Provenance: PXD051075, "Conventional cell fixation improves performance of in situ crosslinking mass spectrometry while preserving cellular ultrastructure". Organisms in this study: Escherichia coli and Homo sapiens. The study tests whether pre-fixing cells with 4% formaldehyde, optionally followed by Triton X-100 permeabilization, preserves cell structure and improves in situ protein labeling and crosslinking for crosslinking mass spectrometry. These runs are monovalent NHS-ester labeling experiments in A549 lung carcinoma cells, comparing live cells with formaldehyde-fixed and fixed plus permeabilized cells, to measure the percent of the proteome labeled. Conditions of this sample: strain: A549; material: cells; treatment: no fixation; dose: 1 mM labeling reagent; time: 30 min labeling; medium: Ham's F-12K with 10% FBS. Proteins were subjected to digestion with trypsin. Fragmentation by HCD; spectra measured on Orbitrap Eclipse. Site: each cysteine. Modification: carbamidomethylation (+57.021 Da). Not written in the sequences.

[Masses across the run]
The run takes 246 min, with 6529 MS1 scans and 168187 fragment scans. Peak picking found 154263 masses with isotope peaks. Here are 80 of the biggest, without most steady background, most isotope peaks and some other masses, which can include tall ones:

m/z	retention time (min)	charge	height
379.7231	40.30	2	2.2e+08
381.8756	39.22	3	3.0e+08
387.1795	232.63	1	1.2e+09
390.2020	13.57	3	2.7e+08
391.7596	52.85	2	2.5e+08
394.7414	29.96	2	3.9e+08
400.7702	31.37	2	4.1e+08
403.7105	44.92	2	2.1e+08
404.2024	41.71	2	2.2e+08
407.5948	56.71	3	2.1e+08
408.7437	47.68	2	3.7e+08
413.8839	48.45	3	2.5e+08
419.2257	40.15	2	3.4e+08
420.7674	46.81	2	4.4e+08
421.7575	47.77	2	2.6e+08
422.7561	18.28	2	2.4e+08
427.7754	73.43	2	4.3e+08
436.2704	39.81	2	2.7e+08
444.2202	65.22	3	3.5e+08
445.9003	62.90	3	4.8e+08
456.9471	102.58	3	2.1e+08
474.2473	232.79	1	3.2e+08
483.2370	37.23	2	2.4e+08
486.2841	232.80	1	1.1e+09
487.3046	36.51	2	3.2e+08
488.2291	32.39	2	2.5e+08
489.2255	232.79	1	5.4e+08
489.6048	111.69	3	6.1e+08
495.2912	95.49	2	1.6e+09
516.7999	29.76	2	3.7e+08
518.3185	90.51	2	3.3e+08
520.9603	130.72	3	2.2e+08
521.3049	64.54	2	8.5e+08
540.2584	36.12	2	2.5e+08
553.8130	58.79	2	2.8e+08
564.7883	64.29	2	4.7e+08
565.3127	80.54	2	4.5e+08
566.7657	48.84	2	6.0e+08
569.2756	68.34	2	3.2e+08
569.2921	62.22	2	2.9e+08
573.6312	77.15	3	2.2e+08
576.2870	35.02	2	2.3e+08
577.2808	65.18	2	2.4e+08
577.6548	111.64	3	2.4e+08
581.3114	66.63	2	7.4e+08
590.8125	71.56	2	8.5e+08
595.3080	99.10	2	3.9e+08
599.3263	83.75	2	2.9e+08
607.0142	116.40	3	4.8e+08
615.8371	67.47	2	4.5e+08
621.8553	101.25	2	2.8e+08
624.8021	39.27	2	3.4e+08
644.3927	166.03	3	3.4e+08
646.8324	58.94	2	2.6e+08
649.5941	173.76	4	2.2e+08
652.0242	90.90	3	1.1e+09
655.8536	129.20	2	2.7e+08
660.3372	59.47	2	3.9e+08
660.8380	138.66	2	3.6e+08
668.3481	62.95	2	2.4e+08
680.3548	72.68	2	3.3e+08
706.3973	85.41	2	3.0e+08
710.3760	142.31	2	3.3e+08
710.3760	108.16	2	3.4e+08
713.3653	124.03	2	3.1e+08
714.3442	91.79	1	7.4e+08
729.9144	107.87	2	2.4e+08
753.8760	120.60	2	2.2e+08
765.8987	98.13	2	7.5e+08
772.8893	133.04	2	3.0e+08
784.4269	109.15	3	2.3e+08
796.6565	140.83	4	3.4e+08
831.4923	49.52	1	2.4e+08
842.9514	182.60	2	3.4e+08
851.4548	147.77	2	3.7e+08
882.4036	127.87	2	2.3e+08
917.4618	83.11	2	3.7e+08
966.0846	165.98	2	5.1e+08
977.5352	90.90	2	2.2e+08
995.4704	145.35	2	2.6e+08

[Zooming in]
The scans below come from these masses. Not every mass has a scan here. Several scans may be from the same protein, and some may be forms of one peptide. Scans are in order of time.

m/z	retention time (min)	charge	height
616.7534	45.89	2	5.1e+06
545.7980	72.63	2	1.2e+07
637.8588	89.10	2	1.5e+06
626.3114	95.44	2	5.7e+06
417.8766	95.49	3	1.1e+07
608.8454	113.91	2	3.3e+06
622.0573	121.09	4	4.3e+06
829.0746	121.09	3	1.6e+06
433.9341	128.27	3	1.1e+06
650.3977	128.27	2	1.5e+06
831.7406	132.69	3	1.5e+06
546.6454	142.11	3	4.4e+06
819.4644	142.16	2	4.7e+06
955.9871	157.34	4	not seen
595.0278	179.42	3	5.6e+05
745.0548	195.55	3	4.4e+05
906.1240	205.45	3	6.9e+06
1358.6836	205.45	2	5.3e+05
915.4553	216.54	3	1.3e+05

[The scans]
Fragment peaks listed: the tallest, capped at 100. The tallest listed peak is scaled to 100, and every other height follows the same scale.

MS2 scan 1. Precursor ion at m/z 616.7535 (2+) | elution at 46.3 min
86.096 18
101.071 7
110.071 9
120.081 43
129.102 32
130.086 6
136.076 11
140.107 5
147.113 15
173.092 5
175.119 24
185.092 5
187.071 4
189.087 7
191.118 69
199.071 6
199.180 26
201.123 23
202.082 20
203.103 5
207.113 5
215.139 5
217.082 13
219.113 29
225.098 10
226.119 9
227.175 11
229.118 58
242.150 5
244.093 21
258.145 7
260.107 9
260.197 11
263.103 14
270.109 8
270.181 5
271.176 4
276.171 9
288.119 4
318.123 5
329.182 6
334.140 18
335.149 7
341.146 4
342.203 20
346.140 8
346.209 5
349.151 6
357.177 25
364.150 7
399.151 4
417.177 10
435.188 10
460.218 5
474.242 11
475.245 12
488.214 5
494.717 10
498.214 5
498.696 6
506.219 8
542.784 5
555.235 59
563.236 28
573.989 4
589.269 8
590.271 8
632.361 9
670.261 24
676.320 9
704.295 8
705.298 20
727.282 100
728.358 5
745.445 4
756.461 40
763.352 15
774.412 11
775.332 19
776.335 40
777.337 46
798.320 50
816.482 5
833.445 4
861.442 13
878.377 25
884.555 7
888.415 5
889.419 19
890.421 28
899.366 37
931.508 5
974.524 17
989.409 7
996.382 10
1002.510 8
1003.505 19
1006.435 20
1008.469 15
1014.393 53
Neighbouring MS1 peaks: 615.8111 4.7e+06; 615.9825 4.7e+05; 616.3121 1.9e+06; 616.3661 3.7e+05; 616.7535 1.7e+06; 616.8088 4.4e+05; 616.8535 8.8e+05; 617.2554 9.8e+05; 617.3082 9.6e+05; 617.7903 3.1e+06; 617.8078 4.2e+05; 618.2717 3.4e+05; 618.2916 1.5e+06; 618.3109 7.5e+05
Explained peaks: 120.081: immonium F, 136.076: immonium Y, 175.119: y1, 191.118: a2, 219.113: b2, 244.093: internal-AGN[Deamidated], 270.109: internal-DTA-H2O, 288.119: internal-DTA, 318.123: y2-NH3, 334.140: b3, 335.149: y2, 346.140: internal-FDT-H2O, 364.150: internal-FDT, 417.177: b4-H2O, 435.188: b4, 488.214: b5-H2O, 498.214: y3, 498.696: y9-H2O^2, 555.235: y4, 670.261: y5, 727.282: y6, 798.320: y7, 899.366: y8, 996.382: y9-H2O, 1014.393: y9
Sequence: AFDTAGN[Deamidated]GYCR
Estimated confidence: firm, 99%
From: Fatty acid synthase (FASN, P49327)

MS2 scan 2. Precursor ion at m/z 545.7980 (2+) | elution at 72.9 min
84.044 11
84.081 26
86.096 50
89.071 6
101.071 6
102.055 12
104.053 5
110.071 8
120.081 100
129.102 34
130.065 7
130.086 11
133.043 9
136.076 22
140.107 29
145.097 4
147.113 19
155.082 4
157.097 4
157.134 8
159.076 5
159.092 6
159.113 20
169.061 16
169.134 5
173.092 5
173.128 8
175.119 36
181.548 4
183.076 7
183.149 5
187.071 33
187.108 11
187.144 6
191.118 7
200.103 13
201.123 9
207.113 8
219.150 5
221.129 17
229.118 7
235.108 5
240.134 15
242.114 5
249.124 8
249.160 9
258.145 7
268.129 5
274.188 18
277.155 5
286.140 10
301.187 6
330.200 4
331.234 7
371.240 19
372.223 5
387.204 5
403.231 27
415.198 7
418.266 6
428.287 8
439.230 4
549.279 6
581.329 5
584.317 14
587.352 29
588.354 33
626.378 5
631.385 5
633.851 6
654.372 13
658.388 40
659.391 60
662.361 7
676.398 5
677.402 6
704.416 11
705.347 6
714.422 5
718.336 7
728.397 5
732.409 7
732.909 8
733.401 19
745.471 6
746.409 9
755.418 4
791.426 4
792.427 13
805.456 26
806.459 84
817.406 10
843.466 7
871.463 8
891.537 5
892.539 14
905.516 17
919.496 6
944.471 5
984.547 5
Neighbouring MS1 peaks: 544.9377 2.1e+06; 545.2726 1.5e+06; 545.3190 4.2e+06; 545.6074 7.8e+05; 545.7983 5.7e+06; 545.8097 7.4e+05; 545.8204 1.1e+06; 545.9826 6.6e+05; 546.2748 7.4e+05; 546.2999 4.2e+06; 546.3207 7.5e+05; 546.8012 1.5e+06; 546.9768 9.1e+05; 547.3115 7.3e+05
Explained peaks: 84.044: immonium E-H2O, 102.055: a1, 120.081: immonium F, 159.076: a2, 169.061: b2-H2O, 175.119: y1, 187.071: b2, 258.145: a3, 268.129: b3-H2O, 274.188: y2, 286.140: b3, 403.231: y3, 415.198: b4-H2O, 587.352: y4, 658.388: y5, 805.456: y6, 817.406: b7
Sequence: EGVFAK[Propionyl]EVR
Estimated confidence: good, 90%
From: Fatty acid synthase (FASN, P49327)

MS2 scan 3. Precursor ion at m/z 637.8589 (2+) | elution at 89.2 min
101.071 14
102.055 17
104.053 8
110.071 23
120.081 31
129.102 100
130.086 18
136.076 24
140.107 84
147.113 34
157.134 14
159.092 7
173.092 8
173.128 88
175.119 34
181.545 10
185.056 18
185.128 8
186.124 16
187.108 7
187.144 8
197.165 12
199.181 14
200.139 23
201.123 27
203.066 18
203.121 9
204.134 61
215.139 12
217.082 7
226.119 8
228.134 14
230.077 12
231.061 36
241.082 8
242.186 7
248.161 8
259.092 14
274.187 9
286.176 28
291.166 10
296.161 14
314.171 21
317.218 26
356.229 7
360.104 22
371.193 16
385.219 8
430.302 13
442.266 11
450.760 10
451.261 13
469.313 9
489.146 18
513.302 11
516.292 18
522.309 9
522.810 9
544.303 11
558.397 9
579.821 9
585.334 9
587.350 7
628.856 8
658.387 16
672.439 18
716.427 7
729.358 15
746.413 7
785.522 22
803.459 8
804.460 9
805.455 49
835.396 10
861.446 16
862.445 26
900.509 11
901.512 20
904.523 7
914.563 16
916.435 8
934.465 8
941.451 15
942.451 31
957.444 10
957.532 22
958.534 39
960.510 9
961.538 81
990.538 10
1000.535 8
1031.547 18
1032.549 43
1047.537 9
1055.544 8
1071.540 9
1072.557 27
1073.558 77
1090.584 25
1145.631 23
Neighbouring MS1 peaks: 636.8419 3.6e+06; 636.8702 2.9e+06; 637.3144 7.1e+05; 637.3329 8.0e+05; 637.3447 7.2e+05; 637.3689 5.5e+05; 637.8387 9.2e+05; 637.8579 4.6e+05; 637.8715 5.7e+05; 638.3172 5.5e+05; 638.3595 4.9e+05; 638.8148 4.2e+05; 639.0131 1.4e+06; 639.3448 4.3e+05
Against scan 2, this peptide measures about 184.12 Da heavier. Recurring here: that scan's y1, y2, y4, y5 and y6. Shifted by that mass: scan 2's b2 to 371.193 (b3 here).
Explained peaks: 102.055: immonium E, 120.081: immonium F, 157.134: a1, 175.119: y1, 274.187: y2, 286.176: a2, 296.161: b2-H2O, 314.171: b2, 371.193: b3, 385.219: y3-H2O, 587.350: y4, 628.856: p-H2O^2, 658.387: y5, 805.455: y6, 904.523: y7, 961.538: y8, 1073.558: y9-NH3, 1090.584: y9
Sequence: K[Propionyl]EGVFAK[Propionyl]EVR
Estimated confidence: good, 85%
From: Fatty acid synthase (FASN, P49327)

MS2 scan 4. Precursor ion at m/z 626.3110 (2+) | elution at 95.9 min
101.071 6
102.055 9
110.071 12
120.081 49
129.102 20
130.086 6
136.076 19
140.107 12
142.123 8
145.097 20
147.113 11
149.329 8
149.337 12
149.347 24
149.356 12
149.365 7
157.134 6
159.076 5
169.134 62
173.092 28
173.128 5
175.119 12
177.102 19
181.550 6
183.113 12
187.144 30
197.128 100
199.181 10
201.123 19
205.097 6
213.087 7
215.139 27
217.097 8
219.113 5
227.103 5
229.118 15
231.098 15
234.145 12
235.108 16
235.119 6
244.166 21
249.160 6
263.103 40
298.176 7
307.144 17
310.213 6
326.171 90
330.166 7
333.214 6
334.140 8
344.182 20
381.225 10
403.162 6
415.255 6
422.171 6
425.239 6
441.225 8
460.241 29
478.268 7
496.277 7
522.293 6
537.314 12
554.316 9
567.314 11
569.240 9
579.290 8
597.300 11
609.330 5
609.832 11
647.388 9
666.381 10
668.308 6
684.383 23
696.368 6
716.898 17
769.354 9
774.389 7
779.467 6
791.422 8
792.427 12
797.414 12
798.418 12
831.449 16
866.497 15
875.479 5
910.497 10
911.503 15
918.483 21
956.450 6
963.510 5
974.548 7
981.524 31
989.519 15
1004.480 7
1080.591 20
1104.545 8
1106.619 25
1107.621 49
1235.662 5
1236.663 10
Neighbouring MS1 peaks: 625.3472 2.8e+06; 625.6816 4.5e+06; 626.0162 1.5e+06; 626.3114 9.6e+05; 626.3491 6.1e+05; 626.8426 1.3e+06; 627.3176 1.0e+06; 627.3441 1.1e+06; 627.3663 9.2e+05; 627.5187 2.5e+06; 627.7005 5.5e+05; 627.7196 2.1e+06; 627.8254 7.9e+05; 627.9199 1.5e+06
Explained peaks: 110.071: immonium H, 120.081: immonium F, 129.102: y1-H2O, 130.086: y1-NH3, 147.113: y1, 235.108: a2, 244.166: y2, 263.103: b2, 334.140: b3, 381.225: y3, 403.162: b4-H2O, 537.314: y5, 684.383: y6, 831.449: y7, 918.483: y8, 989.519: y9, 1104.545: y10
Sequence: FDASFFGVHPK
Estimated confidence: firm, 99%
From: Fatty acid synthase (FASN, P49327)
Probably mixed in: LTEVPVEPVLTVHPESK/3 at m/z 625.35, with 215.139: b2, 234.145: y2, 344.182: b3, 460.241: y4, 597.300: y5, 696.368: y6, 797.414: y7, 910.497: y8, 1106.619: y10, 1235.662: y11

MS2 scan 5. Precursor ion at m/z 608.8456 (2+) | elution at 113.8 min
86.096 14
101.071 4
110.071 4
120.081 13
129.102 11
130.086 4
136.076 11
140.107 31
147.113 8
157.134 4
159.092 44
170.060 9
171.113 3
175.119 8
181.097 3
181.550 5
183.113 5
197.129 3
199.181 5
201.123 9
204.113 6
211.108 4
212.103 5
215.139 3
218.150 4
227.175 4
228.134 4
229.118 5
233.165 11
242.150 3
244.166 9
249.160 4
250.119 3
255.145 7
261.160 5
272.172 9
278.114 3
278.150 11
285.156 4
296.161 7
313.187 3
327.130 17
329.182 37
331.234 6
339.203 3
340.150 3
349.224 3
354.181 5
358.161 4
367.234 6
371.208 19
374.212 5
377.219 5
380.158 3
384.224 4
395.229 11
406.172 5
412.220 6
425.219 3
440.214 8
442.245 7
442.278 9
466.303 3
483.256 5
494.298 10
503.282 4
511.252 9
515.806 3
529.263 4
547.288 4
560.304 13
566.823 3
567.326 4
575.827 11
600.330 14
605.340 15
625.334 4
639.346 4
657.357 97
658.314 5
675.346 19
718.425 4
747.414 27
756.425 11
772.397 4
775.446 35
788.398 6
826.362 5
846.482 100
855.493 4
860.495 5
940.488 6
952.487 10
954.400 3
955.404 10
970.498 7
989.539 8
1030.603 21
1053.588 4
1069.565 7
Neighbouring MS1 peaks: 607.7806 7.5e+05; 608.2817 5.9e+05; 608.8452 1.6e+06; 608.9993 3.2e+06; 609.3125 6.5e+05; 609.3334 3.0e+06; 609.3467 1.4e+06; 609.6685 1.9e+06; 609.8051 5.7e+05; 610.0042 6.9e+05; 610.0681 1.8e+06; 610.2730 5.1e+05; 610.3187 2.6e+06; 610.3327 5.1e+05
Explained peaks: 86.096: immonium L/I, 136.076: immonium Y, 159.092: immonium W, 175.119: y1, 242.150: internal-AGL, 255.145: y2-NH3, 272.172: y2, 313.187: internal-K[Propionyl]AG, 354.181: b2-NH3, 371.208: b2, 425.219: b3-NH3, 442.245: b3, 442.278: y4, 515.806: y9^2, 600.330: p-NH3^2, 605.340: y5, 718.425: y6, 775.446: y7, 846.482: y8, 1030.603: y9
Sequence: WK[Propionyl]AGLYGLPR
Estimated confidence: good, 90%
From: Fatty acid synthase (FASN, P49327)

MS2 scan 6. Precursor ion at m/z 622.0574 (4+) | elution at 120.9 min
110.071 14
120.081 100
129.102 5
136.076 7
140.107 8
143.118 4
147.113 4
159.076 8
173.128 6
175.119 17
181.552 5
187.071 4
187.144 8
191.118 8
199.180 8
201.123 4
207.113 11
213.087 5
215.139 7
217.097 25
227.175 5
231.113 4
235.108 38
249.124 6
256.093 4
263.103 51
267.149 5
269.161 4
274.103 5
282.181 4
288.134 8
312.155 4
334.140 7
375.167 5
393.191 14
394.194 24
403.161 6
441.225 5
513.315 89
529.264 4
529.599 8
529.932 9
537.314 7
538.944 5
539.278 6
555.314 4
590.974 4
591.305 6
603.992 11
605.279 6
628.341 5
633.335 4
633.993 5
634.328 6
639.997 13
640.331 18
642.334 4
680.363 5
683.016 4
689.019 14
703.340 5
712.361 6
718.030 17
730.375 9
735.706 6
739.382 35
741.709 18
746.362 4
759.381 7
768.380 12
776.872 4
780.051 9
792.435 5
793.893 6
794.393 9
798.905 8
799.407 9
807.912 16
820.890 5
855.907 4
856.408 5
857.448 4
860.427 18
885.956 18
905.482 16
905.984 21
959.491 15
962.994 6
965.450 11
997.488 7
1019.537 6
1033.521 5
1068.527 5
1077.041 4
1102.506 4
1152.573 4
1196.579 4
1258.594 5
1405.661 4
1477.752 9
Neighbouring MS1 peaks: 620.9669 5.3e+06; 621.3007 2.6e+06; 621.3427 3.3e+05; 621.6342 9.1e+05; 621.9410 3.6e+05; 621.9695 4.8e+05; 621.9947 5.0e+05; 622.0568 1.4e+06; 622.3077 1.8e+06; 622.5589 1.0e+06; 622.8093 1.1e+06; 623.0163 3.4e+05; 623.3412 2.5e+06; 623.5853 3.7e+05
Relative to scan 4, the neutral mass is about 1233.59 Da heavier. Recurring here: scan 4's b2 and b3. Shifted by that mass: scan 4's y2 to 1477.752 (y12 here).
Explained peaks: 110.071: immonium H, 120.081: immonium F, 159.076: internal-AS, 175.119: y1, 187.071: internal-DA, 213.087: internal-DP, 235.108: a2, 256.093: internal-DAS-H2O, 263.103: b2, 274.103: internal-DAS, 282.181: internal-PK[Propionyl], 334.140: b3, 403.161: b4-H2O, 441.225: internal-FGVH, 513.315: y4, 538.944: y13^3, 539.278: y13^3 M+1, 590.974: y15^3, 591.305: y15^3 M+1, 628.341: y5, 639.997: y16^3, 640.331: y16^3 M+1, 689.019: y17^3, 718.030: y18^3, 730.375: y12-H2O^2, 739.382: y12^2, 741.709: y19^3, 759.381: y6, 780.051: y20^3, 798.905: y13-H2O^2, 799.407: y13-H2O^2 M+1, 807.912: y13^2, 857.448: y14^2, 860.427: y7, 885.956: y15^2, 959.491: y16^2, 997.488: y8, 1068.527: y9, 1196.579: y10, 1477.752: y12
Sequence: FDASFFGVHPK[Propionyl]QAHTMDPQLR
Estimated confidence: good, 85%
From: Fatty acid synthase (FASN, P49327)

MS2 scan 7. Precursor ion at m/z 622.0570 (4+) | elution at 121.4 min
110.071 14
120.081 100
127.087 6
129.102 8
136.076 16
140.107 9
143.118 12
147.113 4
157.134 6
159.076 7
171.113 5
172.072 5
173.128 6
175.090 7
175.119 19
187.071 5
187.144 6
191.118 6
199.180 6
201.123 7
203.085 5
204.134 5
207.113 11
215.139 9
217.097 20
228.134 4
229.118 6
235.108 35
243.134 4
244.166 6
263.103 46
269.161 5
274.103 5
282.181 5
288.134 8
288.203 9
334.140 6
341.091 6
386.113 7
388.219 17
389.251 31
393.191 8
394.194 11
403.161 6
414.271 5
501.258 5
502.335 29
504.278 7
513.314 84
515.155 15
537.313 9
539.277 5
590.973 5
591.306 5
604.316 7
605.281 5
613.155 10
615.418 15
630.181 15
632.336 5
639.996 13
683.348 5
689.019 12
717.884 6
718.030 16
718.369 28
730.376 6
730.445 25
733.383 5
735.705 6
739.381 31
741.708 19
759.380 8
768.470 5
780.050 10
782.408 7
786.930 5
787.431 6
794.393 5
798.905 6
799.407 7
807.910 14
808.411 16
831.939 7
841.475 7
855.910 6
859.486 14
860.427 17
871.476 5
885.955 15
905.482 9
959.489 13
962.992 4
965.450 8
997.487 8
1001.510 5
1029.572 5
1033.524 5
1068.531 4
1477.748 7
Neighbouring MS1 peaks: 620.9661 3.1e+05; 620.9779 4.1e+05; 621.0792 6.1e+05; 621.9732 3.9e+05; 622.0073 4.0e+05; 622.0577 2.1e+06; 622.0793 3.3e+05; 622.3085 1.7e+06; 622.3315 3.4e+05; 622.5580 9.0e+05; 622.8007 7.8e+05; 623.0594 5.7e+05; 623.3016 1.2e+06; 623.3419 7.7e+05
The same precursor as scan 6. Recurring here: scan 6's y15^2, y15^3, y16^2, y16^3, y17^3, y18^3, y19^3 and y20^3.
Explained peaks: 110.071: immonium H, 120.081: immonium F, 159.076: internal-AS, 175.119: y1, 187.071: internal-DA, 235.108: a2, 263.103: b2, 274.103: internal-DAS, 282.181: internal-PK[Propionyl], 288.203: y2, 334.140: b3, 403.161: b4-H2O, 513.314: y4, 590.973: y15^3, 591.306: y15^3 M+1, 639.996: y16^3, 689.019: y17^3, 718.030: y18^3, 718.369: y18^3 M+1, 730.376: y12-H2O^2, 739.381: y12^2, 741.708: y19^3, 759.380: y6, 780.050: y20^3, 798.905: y13-H2O^2, 799.407: y13-H2O^2 M+1, 807.910: y13^2, 808.411: y13^2 M+1, 860.427: y7, 885.955: y15^2, 959.489: y16^2, 997.487: y8, 1068.531: y9, 1477.748: y12
Sequence: FDASFFGVHPK[Propionyl]QAHTMDPQLR
Estimated confidence: good, 85%
From: Fatty acid synthase (FASN, P49327)

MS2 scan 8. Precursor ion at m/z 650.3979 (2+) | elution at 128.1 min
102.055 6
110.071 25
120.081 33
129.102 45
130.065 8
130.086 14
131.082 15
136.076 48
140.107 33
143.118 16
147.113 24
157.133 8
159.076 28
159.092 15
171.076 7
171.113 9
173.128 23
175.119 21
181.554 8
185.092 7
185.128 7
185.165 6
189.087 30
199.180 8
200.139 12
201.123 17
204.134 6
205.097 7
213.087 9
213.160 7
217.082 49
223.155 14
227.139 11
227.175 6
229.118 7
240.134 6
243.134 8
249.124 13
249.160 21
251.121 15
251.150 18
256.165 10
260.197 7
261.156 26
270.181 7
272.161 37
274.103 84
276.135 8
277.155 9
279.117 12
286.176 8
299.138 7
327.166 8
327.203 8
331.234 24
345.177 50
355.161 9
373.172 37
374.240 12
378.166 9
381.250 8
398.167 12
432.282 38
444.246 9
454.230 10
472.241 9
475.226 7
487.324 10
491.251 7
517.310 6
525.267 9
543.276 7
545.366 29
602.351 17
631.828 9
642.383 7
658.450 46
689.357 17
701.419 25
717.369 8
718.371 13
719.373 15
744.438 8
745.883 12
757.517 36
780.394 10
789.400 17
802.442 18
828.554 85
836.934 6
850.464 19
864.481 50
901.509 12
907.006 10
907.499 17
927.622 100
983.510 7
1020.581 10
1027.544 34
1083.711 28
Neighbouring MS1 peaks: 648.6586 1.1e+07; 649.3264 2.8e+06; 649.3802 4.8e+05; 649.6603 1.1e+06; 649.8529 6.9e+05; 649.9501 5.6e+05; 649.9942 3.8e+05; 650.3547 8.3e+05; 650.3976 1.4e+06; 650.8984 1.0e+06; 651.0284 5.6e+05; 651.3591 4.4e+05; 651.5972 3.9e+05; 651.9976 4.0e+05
Explained peaks: 102.055: immonium E, 129.102: y1-H2O, 130.086: y1-NH3, 147.113: y1, 189.087: a2, 217.082: b2, 256.165: internal-GVV, 270.181: internal-VVA, 274.103: b3, 327.203: internal-GVVA, 331.234: y2, 345.177: a4, 355.161: b4-H2O, 373.172: b4, 432.282: y3, 444.246: a5, 454.230: b5-H2O, 472.241: b5, 525.267: b6-H2O, 543.276: b6, 545.366: y4, 658.450: y5, 757.517: y6, 828.554: y7, 927.622: y8, 1083.711: y10
Sequence: SEGVVAVLLTK[Propionyl]K
Estimated confidence: good, 90%
From: Fatty acid synthase (FASN, P49327)

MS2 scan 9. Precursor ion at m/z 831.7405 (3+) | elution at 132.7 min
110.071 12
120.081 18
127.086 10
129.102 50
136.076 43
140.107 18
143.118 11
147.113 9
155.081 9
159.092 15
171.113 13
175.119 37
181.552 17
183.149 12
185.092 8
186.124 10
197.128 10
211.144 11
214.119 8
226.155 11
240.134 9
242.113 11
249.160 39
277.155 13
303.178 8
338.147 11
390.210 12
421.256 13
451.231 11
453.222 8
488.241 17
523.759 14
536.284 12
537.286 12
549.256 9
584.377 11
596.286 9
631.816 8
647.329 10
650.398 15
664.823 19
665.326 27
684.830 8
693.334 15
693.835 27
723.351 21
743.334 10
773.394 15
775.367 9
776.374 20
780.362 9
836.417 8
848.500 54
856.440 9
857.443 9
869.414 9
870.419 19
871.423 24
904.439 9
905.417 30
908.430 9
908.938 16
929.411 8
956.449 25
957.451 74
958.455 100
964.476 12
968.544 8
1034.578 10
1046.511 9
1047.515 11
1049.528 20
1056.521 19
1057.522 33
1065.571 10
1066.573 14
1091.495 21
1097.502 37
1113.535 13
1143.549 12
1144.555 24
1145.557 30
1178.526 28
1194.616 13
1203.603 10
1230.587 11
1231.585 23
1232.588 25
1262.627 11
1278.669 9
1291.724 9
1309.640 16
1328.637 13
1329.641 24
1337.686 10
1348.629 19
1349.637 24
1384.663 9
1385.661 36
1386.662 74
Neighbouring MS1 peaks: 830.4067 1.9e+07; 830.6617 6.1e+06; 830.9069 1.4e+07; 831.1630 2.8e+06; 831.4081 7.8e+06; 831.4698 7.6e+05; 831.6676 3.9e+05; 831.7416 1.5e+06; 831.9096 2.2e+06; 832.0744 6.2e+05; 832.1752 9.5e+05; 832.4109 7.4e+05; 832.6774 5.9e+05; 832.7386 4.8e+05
Explained peaks: 110.071: immonium H, 159.092: immonium W, 175.119: y1, 303.178: y2, 338.147: b3, 451.231: b4, 488.241: b10^2, 523.759: b11^2, 647.329: y4, 773.394: b8, 776.374: y5, 904.439: b9, 905.417: y6, 1046.511: b11, 1047.515: b11 M+1, 1091.495: y7, 1178.526: y8, 1348.629: y10, 1349.637: y10 M+1
Sequence: EAHLPPGAMAAVGLSWEECK[Propionyl]QR
Estimated confidence: good, 90%
From: Fatty acid synthase (FASN, P49327)

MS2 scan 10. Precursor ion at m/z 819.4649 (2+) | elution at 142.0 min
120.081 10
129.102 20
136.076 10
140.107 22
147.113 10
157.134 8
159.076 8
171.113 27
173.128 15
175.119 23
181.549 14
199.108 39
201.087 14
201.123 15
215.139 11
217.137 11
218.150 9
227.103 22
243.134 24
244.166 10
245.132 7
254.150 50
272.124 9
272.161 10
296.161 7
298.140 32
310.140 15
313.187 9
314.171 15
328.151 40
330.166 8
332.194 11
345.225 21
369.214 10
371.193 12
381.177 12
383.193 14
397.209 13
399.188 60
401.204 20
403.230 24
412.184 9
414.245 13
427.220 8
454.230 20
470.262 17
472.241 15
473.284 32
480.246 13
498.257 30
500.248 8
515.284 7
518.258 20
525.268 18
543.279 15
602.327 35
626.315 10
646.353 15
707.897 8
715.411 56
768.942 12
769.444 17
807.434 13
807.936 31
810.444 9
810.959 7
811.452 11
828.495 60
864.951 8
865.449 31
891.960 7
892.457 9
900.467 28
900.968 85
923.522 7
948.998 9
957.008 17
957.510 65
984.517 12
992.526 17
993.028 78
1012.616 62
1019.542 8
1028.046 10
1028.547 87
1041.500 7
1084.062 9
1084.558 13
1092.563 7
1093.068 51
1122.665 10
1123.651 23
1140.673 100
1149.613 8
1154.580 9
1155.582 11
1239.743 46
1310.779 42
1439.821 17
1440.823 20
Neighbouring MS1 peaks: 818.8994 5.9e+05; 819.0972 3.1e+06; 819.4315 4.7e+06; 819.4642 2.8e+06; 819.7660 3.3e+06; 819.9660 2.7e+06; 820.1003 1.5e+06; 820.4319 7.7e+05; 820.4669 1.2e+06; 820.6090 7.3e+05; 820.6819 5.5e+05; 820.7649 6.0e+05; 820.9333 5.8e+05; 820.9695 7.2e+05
Explained peaks: 171.113: a2, 175.119: y1, 199.108: b2, 298.140: internal-PEA, 310.140: b3-H2O, 328.151: b3, 345.225: y3, 371.193: a4, 381.177: b4-H2O, 397.209: b7-NH3^2, 399.188: b4, 470.262: a5, 473.284: y4, 480.246: b5-H2O, 498.257: b5, 525.268: internal-PEAVQ, 602.327: y5, 626.315: b6, 715.411: y6, 768.942: y13^2, 769.444: y13^2 M+1, 810.444: b7, 810.959: p-NH3^2, 828.495: y7, 923.522: b8, 1012.616: y8, 1122.665: y9-H2O, 1123.651: y9-NH3, 1140.673: y9, 1239.743: y10, 1310.779: y11, 1439.821: y12, 1440.823: y12 M+1
Sequence: TPEAVQK[Propionyl]LLEQGLR
Estimated confidence: good, 90%
From: Fatty acid synthase (FASN, P49327)

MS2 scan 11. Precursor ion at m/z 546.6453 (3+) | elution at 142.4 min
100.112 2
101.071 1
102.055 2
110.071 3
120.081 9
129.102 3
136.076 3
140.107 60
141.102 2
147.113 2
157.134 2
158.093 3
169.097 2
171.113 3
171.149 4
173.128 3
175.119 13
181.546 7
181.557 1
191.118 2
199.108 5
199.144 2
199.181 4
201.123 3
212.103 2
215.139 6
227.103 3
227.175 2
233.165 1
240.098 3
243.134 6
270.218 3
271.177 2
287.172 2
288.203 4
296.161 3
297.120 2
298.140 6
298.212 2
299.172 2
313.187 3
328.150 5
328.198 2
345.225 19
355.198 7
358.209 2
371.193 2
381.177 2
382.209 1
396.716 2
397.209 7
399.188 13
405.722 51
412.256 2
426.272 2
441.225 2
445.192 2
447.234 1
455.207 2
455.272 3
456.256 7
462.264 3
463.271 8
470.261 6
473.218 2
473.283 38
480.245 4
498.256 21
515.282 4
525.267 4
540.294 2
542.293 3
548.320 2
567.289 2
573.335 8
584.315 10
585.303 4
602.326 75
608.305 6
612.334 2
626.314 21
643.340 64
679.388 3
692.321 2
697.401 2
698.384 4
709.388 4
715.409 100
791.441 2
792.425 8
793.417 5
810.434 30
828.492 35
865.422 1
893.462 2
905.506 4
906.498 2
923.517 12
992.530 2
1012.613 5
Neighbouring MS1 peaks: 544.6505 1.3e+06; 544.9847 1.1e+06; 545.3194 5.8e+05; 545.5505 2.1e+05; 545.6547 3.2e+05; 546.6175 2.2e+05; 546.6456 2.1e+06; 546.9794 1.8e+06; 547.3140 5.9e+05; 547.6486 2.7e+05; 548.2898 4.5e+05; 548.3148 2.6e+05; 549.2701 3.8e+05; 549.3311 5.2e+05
The same neutral mass as scan 10, at another charge and at about the same time. Recurring here: scan 10's b8, y1, y3, y4, y5, y6, y7 and y8.
Explained peaks: 101.071: immonium Q, 102.055: immonium E, 158.093: y1-NH3, 171.113: a2, 175.119: y1, 199.108: b2, 199.181: internal-LL-CO, 215.139: internal-LE-CO, 227.103: internal-PE, 227.175: internal-LL, 243.134: internal-LE, 270.218: internal-K[Propionyl]L-CO, 271.177: y2-NH3, 288.203: y2, 298.140: internal-PEA, 298.212: internal-K[Propionyl]L, 299.172: internal-AVQ, 313.187: internal-QK[Propionyl], 328.150: b3, 328.198: y3-NH3, 345.225: y3, 358.209: y6^2, 371.193: a4, 381.177: b4-H2O, 396.716: b7-H2O^2, 397.209: b7-NH3^2, 399.188: b4, 405.722: b7^2, 412.256: internal-VQK[Propionyl], 426.272: internal-QK[Propionyl]L, 455.272: y4-H2O, 456.256: y4-NH3, 462.264: b8^2, 470.261: a5, 473.283: y4, 480.245: b5-H2O, 498.256: b5, 525.267: internal-PEAVQ, 584.315: y5-H2O, 585.303: y5-NH3, 602.326: y5, 608.305: b6-H2O, 626.314: b6, 697.401: y6-H2O, 698.384: y6-NH3, 709.388: internal-PEAVQK[Propionyl], 715.409: y6, 792.425: b7-H2O, 793.417: b7-NH3, 810.434: b7, 828.492: y7, 905.506: b8-H2O, 906.498: b8-NH3, 923.517: b8, 1012.613: y8
Sequence: TPEAVQK[Propionyl]LLEQGLR
Estimated confidence: good, 90%
From: Fatty acid synthase (FASN, P49327)

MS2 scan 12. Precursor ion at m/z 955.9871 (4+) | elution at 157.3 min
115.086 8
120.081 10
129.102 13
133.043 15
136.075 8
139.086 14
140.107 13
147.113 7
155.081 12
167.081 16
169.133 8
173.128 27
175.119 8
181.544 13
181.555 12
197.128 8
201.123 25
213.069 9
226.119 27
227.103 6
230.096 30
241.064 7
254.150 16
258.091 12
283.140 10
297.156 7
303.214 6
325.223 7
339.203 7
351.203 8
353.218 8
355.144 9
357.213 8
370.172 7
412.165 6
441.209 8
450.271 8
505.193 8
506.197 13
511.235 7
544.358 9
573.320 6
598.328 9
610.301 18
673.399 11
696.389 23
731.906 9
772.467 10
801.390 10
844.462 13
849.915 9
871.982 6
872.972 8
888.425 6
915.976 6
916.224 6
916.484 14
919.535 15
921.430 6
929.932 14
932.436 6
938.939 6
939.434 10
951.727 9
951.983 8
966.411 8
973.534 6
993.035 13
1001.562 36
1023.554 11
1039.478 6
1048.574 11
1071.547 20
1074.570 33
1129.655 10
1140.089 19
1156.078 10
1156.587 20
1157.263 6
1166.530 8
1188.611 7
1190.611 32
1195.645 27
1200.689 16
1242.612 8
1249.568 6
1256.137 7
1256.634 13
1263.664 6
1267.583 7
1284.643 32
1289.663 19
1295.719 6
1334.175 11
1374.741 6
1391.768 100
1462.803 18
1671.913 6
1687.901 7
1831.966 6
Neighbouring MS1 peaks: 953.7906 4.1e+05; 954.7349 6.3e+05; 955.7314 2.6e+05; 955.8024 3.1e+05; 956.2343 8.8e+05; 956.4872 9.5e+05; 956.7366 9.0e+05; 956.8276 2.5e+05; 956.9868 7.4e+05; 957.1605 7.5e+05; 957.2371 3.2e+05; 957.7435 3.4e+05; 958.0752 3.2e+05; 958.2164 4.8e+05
Explained peaks: 120.081: immonium F, 129.102: y1-H2O, 133.043: a1, 147.113: y1, 230.096: a2, 254.150: internal-PGV, 258.091: b2, 283.140: internal-GPQ, 297.156: internal-PQA, 303.214: y2, 351.203: internal-PPGV, 353.218: internal-PGVV, 355.144: b3, 370.172: internal-SGPQ, 412.165: b4, 450.271: internal-PPGVV, 511.235: b5, 544.358: y4, 598.328: y9^2, 610.301: b6, 673.399: y5, 696.389: y11^2, 731.906: y12^2, 772.467: y6, 844.462: y14^2, 872.972: y15^2, 915.976: y33^4, 916.224: y33^4 M+1, 916.484: y16^2, 919.535: y7, 929.932: b17-H2O^2, 938.939: b17^2, 939.434: b17^2 M+1, 951.727: p-NH3^4, 951.983: p-NH3^4 M+1, 1023.554: y18^2, 1048.574: y8, 1188.611: y32^3, 1195.645: y9, 1374.741: y11-NH3, 1391.768: y11, 1462.803: y12, 1687.901: y14, 1831.966: y16
Sequence: CPPGVVPACHNSK[Propionyl]DTVTISGPQAPVFEFVEQLRK
Estimated confidence: good, 85%
From: Fatty acid synthase (FASN, P49327)

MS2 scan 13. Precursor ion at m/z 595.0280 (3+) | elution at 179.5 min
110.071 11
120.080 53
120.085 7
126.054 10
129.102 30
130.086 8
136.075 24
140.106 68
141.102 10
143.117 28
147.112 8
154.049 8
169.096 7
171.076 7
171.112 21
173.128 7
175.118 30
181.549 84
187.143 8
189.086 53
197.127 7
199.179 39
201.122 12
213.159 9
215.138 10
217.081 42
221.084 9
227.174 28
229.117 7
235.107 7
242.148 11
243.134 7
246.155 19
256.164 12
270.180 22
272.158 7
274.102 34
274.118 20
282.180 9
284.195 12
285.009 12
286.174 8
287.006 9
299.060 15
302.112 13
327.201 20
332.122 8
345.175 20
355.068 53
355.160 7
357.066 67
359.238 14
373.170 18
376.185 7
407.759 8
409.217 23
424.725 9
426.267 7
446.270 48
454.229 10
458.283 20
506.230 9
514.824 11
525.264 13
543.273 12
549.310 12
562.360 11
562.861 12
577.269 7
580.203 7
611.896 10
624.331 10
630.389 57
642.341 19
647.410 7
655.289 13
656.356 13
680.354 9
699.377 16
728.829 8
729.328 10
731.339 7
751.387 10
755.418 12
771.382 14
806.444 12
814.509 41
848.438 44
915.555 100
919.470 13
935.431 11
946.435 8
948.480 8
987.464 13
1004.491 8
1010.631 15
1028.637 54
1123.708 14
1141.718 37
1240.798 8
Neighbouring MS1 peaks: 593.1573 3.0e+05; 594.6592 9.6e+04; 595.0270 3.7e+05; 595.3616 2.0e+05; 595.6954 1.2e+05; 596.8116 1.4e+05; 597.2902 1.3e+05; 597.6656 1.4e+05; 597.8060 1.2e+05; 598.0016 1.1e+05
Relative to scan 8, this peptide measures about 483.28 Da heavier. Recurring here: scan 8's b2, b3, b4 and b6. Moved by the same mass: that scan's y1 to 630.389 (y5 here), y2 to 814.509 (y6 here), y3 to 915.555 (y7 here), y4 to 1028.637 (y8 here), y5 to 1141.718 (y9 here).
Explained peaks: 175.118: y1, 189.086: a2, 217.081: b2, 246.155: y2, 256.164: internal-GVV, 270.180: internal-VVA, 272.158: internal-SLA, 274.102: b3, 284.195: internal-AVL, 327.201: internal-GVVA, 345.175: a4, 355.160: b4-H2O, 359.238: y3, 373.170: b4, 407.759: y6^2, 446.270: y4, 454.229: b5-H2O, 458.283: y7^2, 514.824: y8^2, 525.264: b6-H2O, 543.273: b6, 562.360: y9-H2O^2, 562.861: y9-H2O^2 M+1, 611.896: y10-H2O^2, 624.331: b7-H2O, 630.389: y5, 642.341: b7, 647.410: y11-H2O^2, 755.418: b8, 814.509: y6, 915.555: y7, 1010.631: y8-H2O, 1028.637: y8, 1123.708: y9-H2O, 1141.718: y9, 1240.798: y10
Sequence: SEGVVAVLLTK[Propionyl]K[Propionyl]SLAR
Estimated confidence: good, 90%
From: Fatty acid synthase (FASN, P49327)

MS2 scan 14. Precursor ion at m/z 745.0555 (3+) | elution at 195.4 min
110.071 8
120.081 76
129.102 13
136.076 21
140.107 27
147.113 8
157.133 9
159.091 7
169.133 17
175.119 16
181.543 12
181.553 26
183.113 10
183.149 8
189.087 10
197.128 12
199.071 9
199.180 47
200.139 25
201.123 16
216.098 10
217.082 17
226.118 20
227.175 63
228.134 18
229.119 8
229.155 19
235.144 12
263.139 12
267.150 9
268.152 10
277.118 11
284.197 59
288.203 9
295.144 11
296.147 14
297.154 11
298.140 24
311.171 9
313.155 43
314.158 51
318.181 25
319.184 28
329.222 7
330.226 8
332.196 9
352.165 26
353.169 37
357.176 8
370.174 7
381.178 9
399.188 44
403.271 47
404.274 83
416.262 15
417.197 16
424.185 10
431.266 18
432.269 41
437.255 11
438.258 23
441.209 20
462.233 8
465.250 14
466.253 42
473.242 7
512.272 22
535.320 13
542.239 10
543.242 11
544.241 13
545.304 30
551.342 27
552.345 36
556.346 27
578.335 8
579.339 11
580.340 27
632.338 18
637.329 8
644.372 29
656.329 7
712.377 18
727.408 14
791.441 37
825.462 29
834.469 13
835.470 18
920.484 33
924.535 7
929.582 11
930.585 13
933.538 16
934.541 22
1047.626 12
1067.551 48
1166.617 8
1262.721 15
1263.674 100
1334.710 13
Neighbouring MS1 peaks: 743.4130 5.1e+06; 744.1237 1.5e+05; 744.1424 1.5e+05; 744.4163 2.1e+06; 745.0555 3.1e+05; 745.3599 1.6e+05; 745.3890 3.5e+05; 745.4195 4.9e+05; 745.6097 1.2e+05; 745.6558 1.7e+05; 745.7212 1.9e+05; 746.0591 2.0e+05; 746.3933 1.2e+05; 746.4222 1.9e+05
Explained peaks: 120.081: immonium F, 175.119: y1, 189.087: a2, 199.071: b2-H2O, 217.082: b2, 288.203: y2, 297.154: internal-PQA, 298.140: b3-H2O, 357.176: internal-VEQ, 370.174: internal-SGPQ, 399.188: b4-H2O, 416.262: y3, 417.197: b4, 424.185: internal-FEF, 473.242: internal-PVFE, 512.272: b5-H2O, 545.304: y4, 632.338: y10^2, 644.372: y5, 656.329: b7-H2O, 791.441: y6, 920.484: y7, 1263.674: y10, 1334.710: y11
Sequence: DTVTISGPQAPVFEFVEQLR
Estimated confidence: firm, 99%
From: Fatty acid synthase (FASN, P49327)

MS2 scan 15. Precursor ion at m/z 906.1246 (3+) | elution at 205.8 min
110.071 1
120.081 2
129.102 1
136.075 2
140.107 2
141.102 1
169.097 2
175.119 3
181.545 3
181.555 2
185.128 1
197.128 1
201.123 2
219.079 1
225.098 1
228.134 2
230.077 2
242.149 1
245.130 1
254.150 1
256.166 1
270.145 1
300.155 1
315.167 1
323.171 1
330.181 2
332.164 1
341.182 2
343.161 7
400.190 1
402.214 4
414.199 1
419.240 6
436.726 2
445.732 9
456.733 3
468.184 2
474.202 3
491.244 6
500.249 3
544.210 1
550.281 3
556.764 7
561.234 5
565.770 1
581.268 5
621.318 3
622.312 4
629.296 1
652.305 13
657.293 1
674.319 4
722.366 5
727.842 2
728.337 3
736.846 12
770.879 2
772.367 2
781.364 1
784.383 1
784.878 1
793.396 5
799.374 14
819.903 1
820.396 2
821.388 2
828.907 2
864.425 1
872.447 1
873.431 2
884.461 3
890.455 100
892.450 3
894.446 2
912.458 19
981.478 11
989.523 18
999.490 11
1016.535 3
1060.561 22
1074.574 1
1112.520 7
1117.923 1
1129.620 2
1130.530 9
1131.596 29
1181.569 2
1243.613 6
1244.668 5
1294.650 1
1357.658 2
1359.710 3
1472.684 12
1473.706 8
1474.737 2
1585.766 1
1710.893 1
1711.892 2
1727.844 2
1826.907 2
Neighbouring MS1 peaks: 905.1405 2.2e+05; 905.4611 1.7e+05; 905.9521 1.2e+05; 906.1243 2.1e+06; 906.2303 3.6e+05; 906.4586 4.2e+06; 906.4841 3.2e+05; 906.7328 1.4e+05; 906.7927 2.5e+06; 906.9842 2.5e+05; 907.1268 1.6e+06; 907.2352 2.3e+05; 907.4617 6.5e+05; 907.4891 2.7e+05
Explained peaks: 110.071: immonium H, 120.081: immonium F, 141.102: internal-PA-CO, 169.097: internal-PA, 175.119: y1, 185.128: internal-LA, 197.128: internal-VP, 201.123: internal-LS, 219.079: internal-SM, 225.098: b2, 228.134: internal-LN, 230.077: internal-ND, 242.149: internal-AAV, 245.130: internal-ML, 256.166: internal-IAA, 270.145: internal-PAT, 300.155: internal-DLA, 332.164: internal-LSM, 341.182: internal-PATA, 343.161: internal-LND, 400.190: b7^2, 402.214: y3-NH3, 414.199: internal-NDIA, 419.240: y3, 436.726: y8-H2O^2, 445.732: y8^2, 456.733: b8^2, 468.184: b4, 474.202: internal-MLND, 491.244: b9-H2O^2, 500.249: b9^2, 550.281: y4, 556.764: b10-H2O^2, 565.770: b10^2, 581.268: b5, 621.318: y5, 622.312: b11^2, 652.305: b6, 722.366: y6, 727.842: b13-H2O^2, 728.337: b13-NH3^2, 736.846: b13^2, 781.364: b7-H2O, 784.383: b14-H2O^2, 784.878: b14-NH3^2, 793.396: y7, 799.374: b7, 819.903: b15-H2O^2, 820.396: b15-NH3^2, 828.907: b15^2, 864.425: b16^2, 872.447: y8-H2O, 873.431: y8-NH3, 884.461: a8, 890.455: y8, 894.446: b8-H2O, 912.458: b8, 981.478: b9-H2O, 989.523: y9, 999.490: b9, 1060.561: y10, 1112.520: b10-H2O, 1130.530: b10, 1131.596: y11, 1243.613: b11, 1357.658: b12, 1359.710: y13, 1472.684: b13, 1585.766: b14, 1727.844: b16, 1826.907: b17
Sequence: HSQDLAFLSMLNDIAAVPATAMPFR
Estimated confidence: firm, 99%
From: Fatty acid synthase (FASN, P49327)

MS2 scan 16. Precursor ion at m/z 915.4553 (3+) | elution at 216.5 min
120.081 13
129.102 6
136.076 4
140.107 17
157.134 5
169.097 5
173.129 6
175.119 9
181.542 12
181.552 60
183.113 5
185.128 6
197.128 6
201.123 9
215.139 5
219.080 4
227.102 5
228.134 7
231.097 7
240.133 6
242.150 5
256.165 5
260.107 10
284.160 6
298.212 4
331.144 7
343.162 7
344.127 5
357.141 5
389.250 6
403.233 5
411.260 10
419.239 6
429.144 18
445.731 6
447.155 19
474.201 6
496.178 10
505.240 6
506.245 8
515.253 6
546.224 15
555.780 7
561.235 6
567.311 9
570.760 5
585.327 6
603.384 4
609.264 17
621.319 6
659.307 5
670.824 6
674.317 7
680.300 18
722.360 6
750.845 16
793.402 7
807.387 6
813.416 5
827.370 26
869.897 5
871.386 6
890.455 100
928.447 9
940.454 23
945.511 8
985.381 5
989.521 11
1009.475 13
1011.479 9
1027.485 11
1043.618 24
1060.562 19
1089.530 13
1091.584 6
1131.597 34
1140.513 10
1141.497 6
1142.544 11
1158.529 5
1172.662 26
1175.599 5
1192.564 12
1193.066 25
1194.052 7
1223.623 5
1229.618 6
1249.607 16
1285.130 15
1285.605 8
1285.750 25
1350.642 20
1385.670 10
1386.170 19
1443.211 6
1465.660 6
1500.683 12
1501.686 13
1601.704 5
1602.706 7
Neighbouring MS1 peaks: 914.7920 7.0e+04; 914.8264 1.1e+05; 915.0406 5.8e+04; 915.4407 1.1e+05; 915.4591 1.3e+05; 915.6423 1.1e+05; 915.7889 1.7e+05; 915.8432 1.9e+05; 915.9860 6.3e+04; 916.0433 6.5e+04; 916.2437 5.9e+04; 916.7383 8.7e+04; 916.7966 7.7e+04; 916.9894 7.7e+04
Against scan 15, this peptide measures about 27.99 Da heavier. Shared peaks include that scan's y5, y6, y7, y8, y8^2, y9, y10 and y11. Moved by the same mass: scan 15's b4 to 496.178, b5 to 609.264, b6 to 680.300, b7 to 827.370, b8 to 940.454.
Explained peaks: 120.081: immonium F, 175.119: y1, 242.150: internal-AAV, 256.165: internal-IAA, 343.162: internal-LND, 419.239: y3, 445.731: y8^2, 474.201: internal-MLND, 496.178: b4, 505.240: b9-H2O^2, 570.760: b10-H2O^2, 609.264: b5, 621.319: y5, 680.300: b6, 722.360: y6, 750.845: b13^2, 793.402: y7, 807.387: b14^2, 827.370: b7, 890.455: y8, 940.454: b8, 989.521: y9, 1009.475: b9-H2O, 1027.485: b9, 1060.562: y10, 1089.530: b21-NH3^2, 1131.597: y11, 1140.513: b10-H2O, 1141.497: b10-NH3, 1158.529: b10, 1500.683: b13, 1501.686: b13 M+1
Sequence: HS[Formyl]QDLAFLSMLNDIAAVPATAMPFR
Estimated confidence: tentative, 60%
Close rivals: [Formyl]-HSQDLAFLSMLNDIAAVPATAMPFR, speculative, 20%
The doubt is over which residue is modified.
From: Fatty acid synthase (FASN, P49327), if the peptide is right

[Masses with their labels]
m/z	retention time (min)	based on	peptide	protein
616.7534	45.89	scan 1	AFDTAGN[Deamidated]GYCR	FASN
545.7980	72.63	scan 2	EGVFAK[Propionyl]EVR	FASN
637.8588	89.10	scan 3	K[Propionyl]EGVFAK[Propionyl]EVR	FASN
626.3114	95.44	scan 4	FDASFFGVHPK	FASN
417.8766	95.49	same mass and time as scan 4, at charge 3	FDASFFGVHPK	FASN
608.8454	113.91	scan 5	WK[Propionyl]AGLYGLPR	FASN
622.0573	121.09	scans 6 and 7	FDASFFGVHPK[Propionyl]QAHTMDPQLR	FASN
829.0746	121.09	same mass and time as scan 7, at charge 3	FDASFFGVHPK[Propionyl]QAHTMDPQLR	FASN
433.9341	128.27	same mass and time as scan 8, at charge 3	SEGVVAVLLTK[Propionyl]K	FASN
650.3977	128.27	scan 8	SEGVVAVLLTK[Propionyl]K	FASN
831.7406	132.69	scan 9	EAHLPPGAMAAVGLSWEECK[Propionyl]QR	FASN
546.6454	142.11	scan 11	TPEAVQK[Propionyl]LLEQGLR	FASN
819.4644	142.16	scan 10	TPEAVQK[Propionyl]LLEQGLR	FASN
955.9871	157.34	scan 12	CPPGVVPACHNSK[Propionyl]DTVTISGPQAPVFEFVEQLRK	FASN
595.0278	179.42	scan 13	SEGVVAVLLTK[Propionyl]K[Propionyl]SLAR	FASN
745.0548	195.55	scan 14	DTVTISGPQAPVFEFVEQLR	FASN
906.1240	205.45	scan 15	HSQDLAFLSMLNDIAAVPATAMPFR	FASN
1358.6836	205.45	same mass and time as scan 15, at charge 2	HSQDLAFLSMLNDIAAVPATAMPFR	FASN
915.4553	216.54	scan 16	HS[Formyl]QDLAFLSMLNDIAAVPATAMPFR (uncertain)	FASN, if the peptide is right

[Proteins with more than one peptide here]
- Scans 1, 2, 3, 4, 5, 6, 7, 8, 9, 10, 11, 12, 13, 14 and 15: 13 peptides of Fatty acid synthase (FASN, P49327). These scans cover residues 40-49, 60-80, 214-240, 430-468 and 612-676 of its 2511 residues. Scan 16 may belong here too.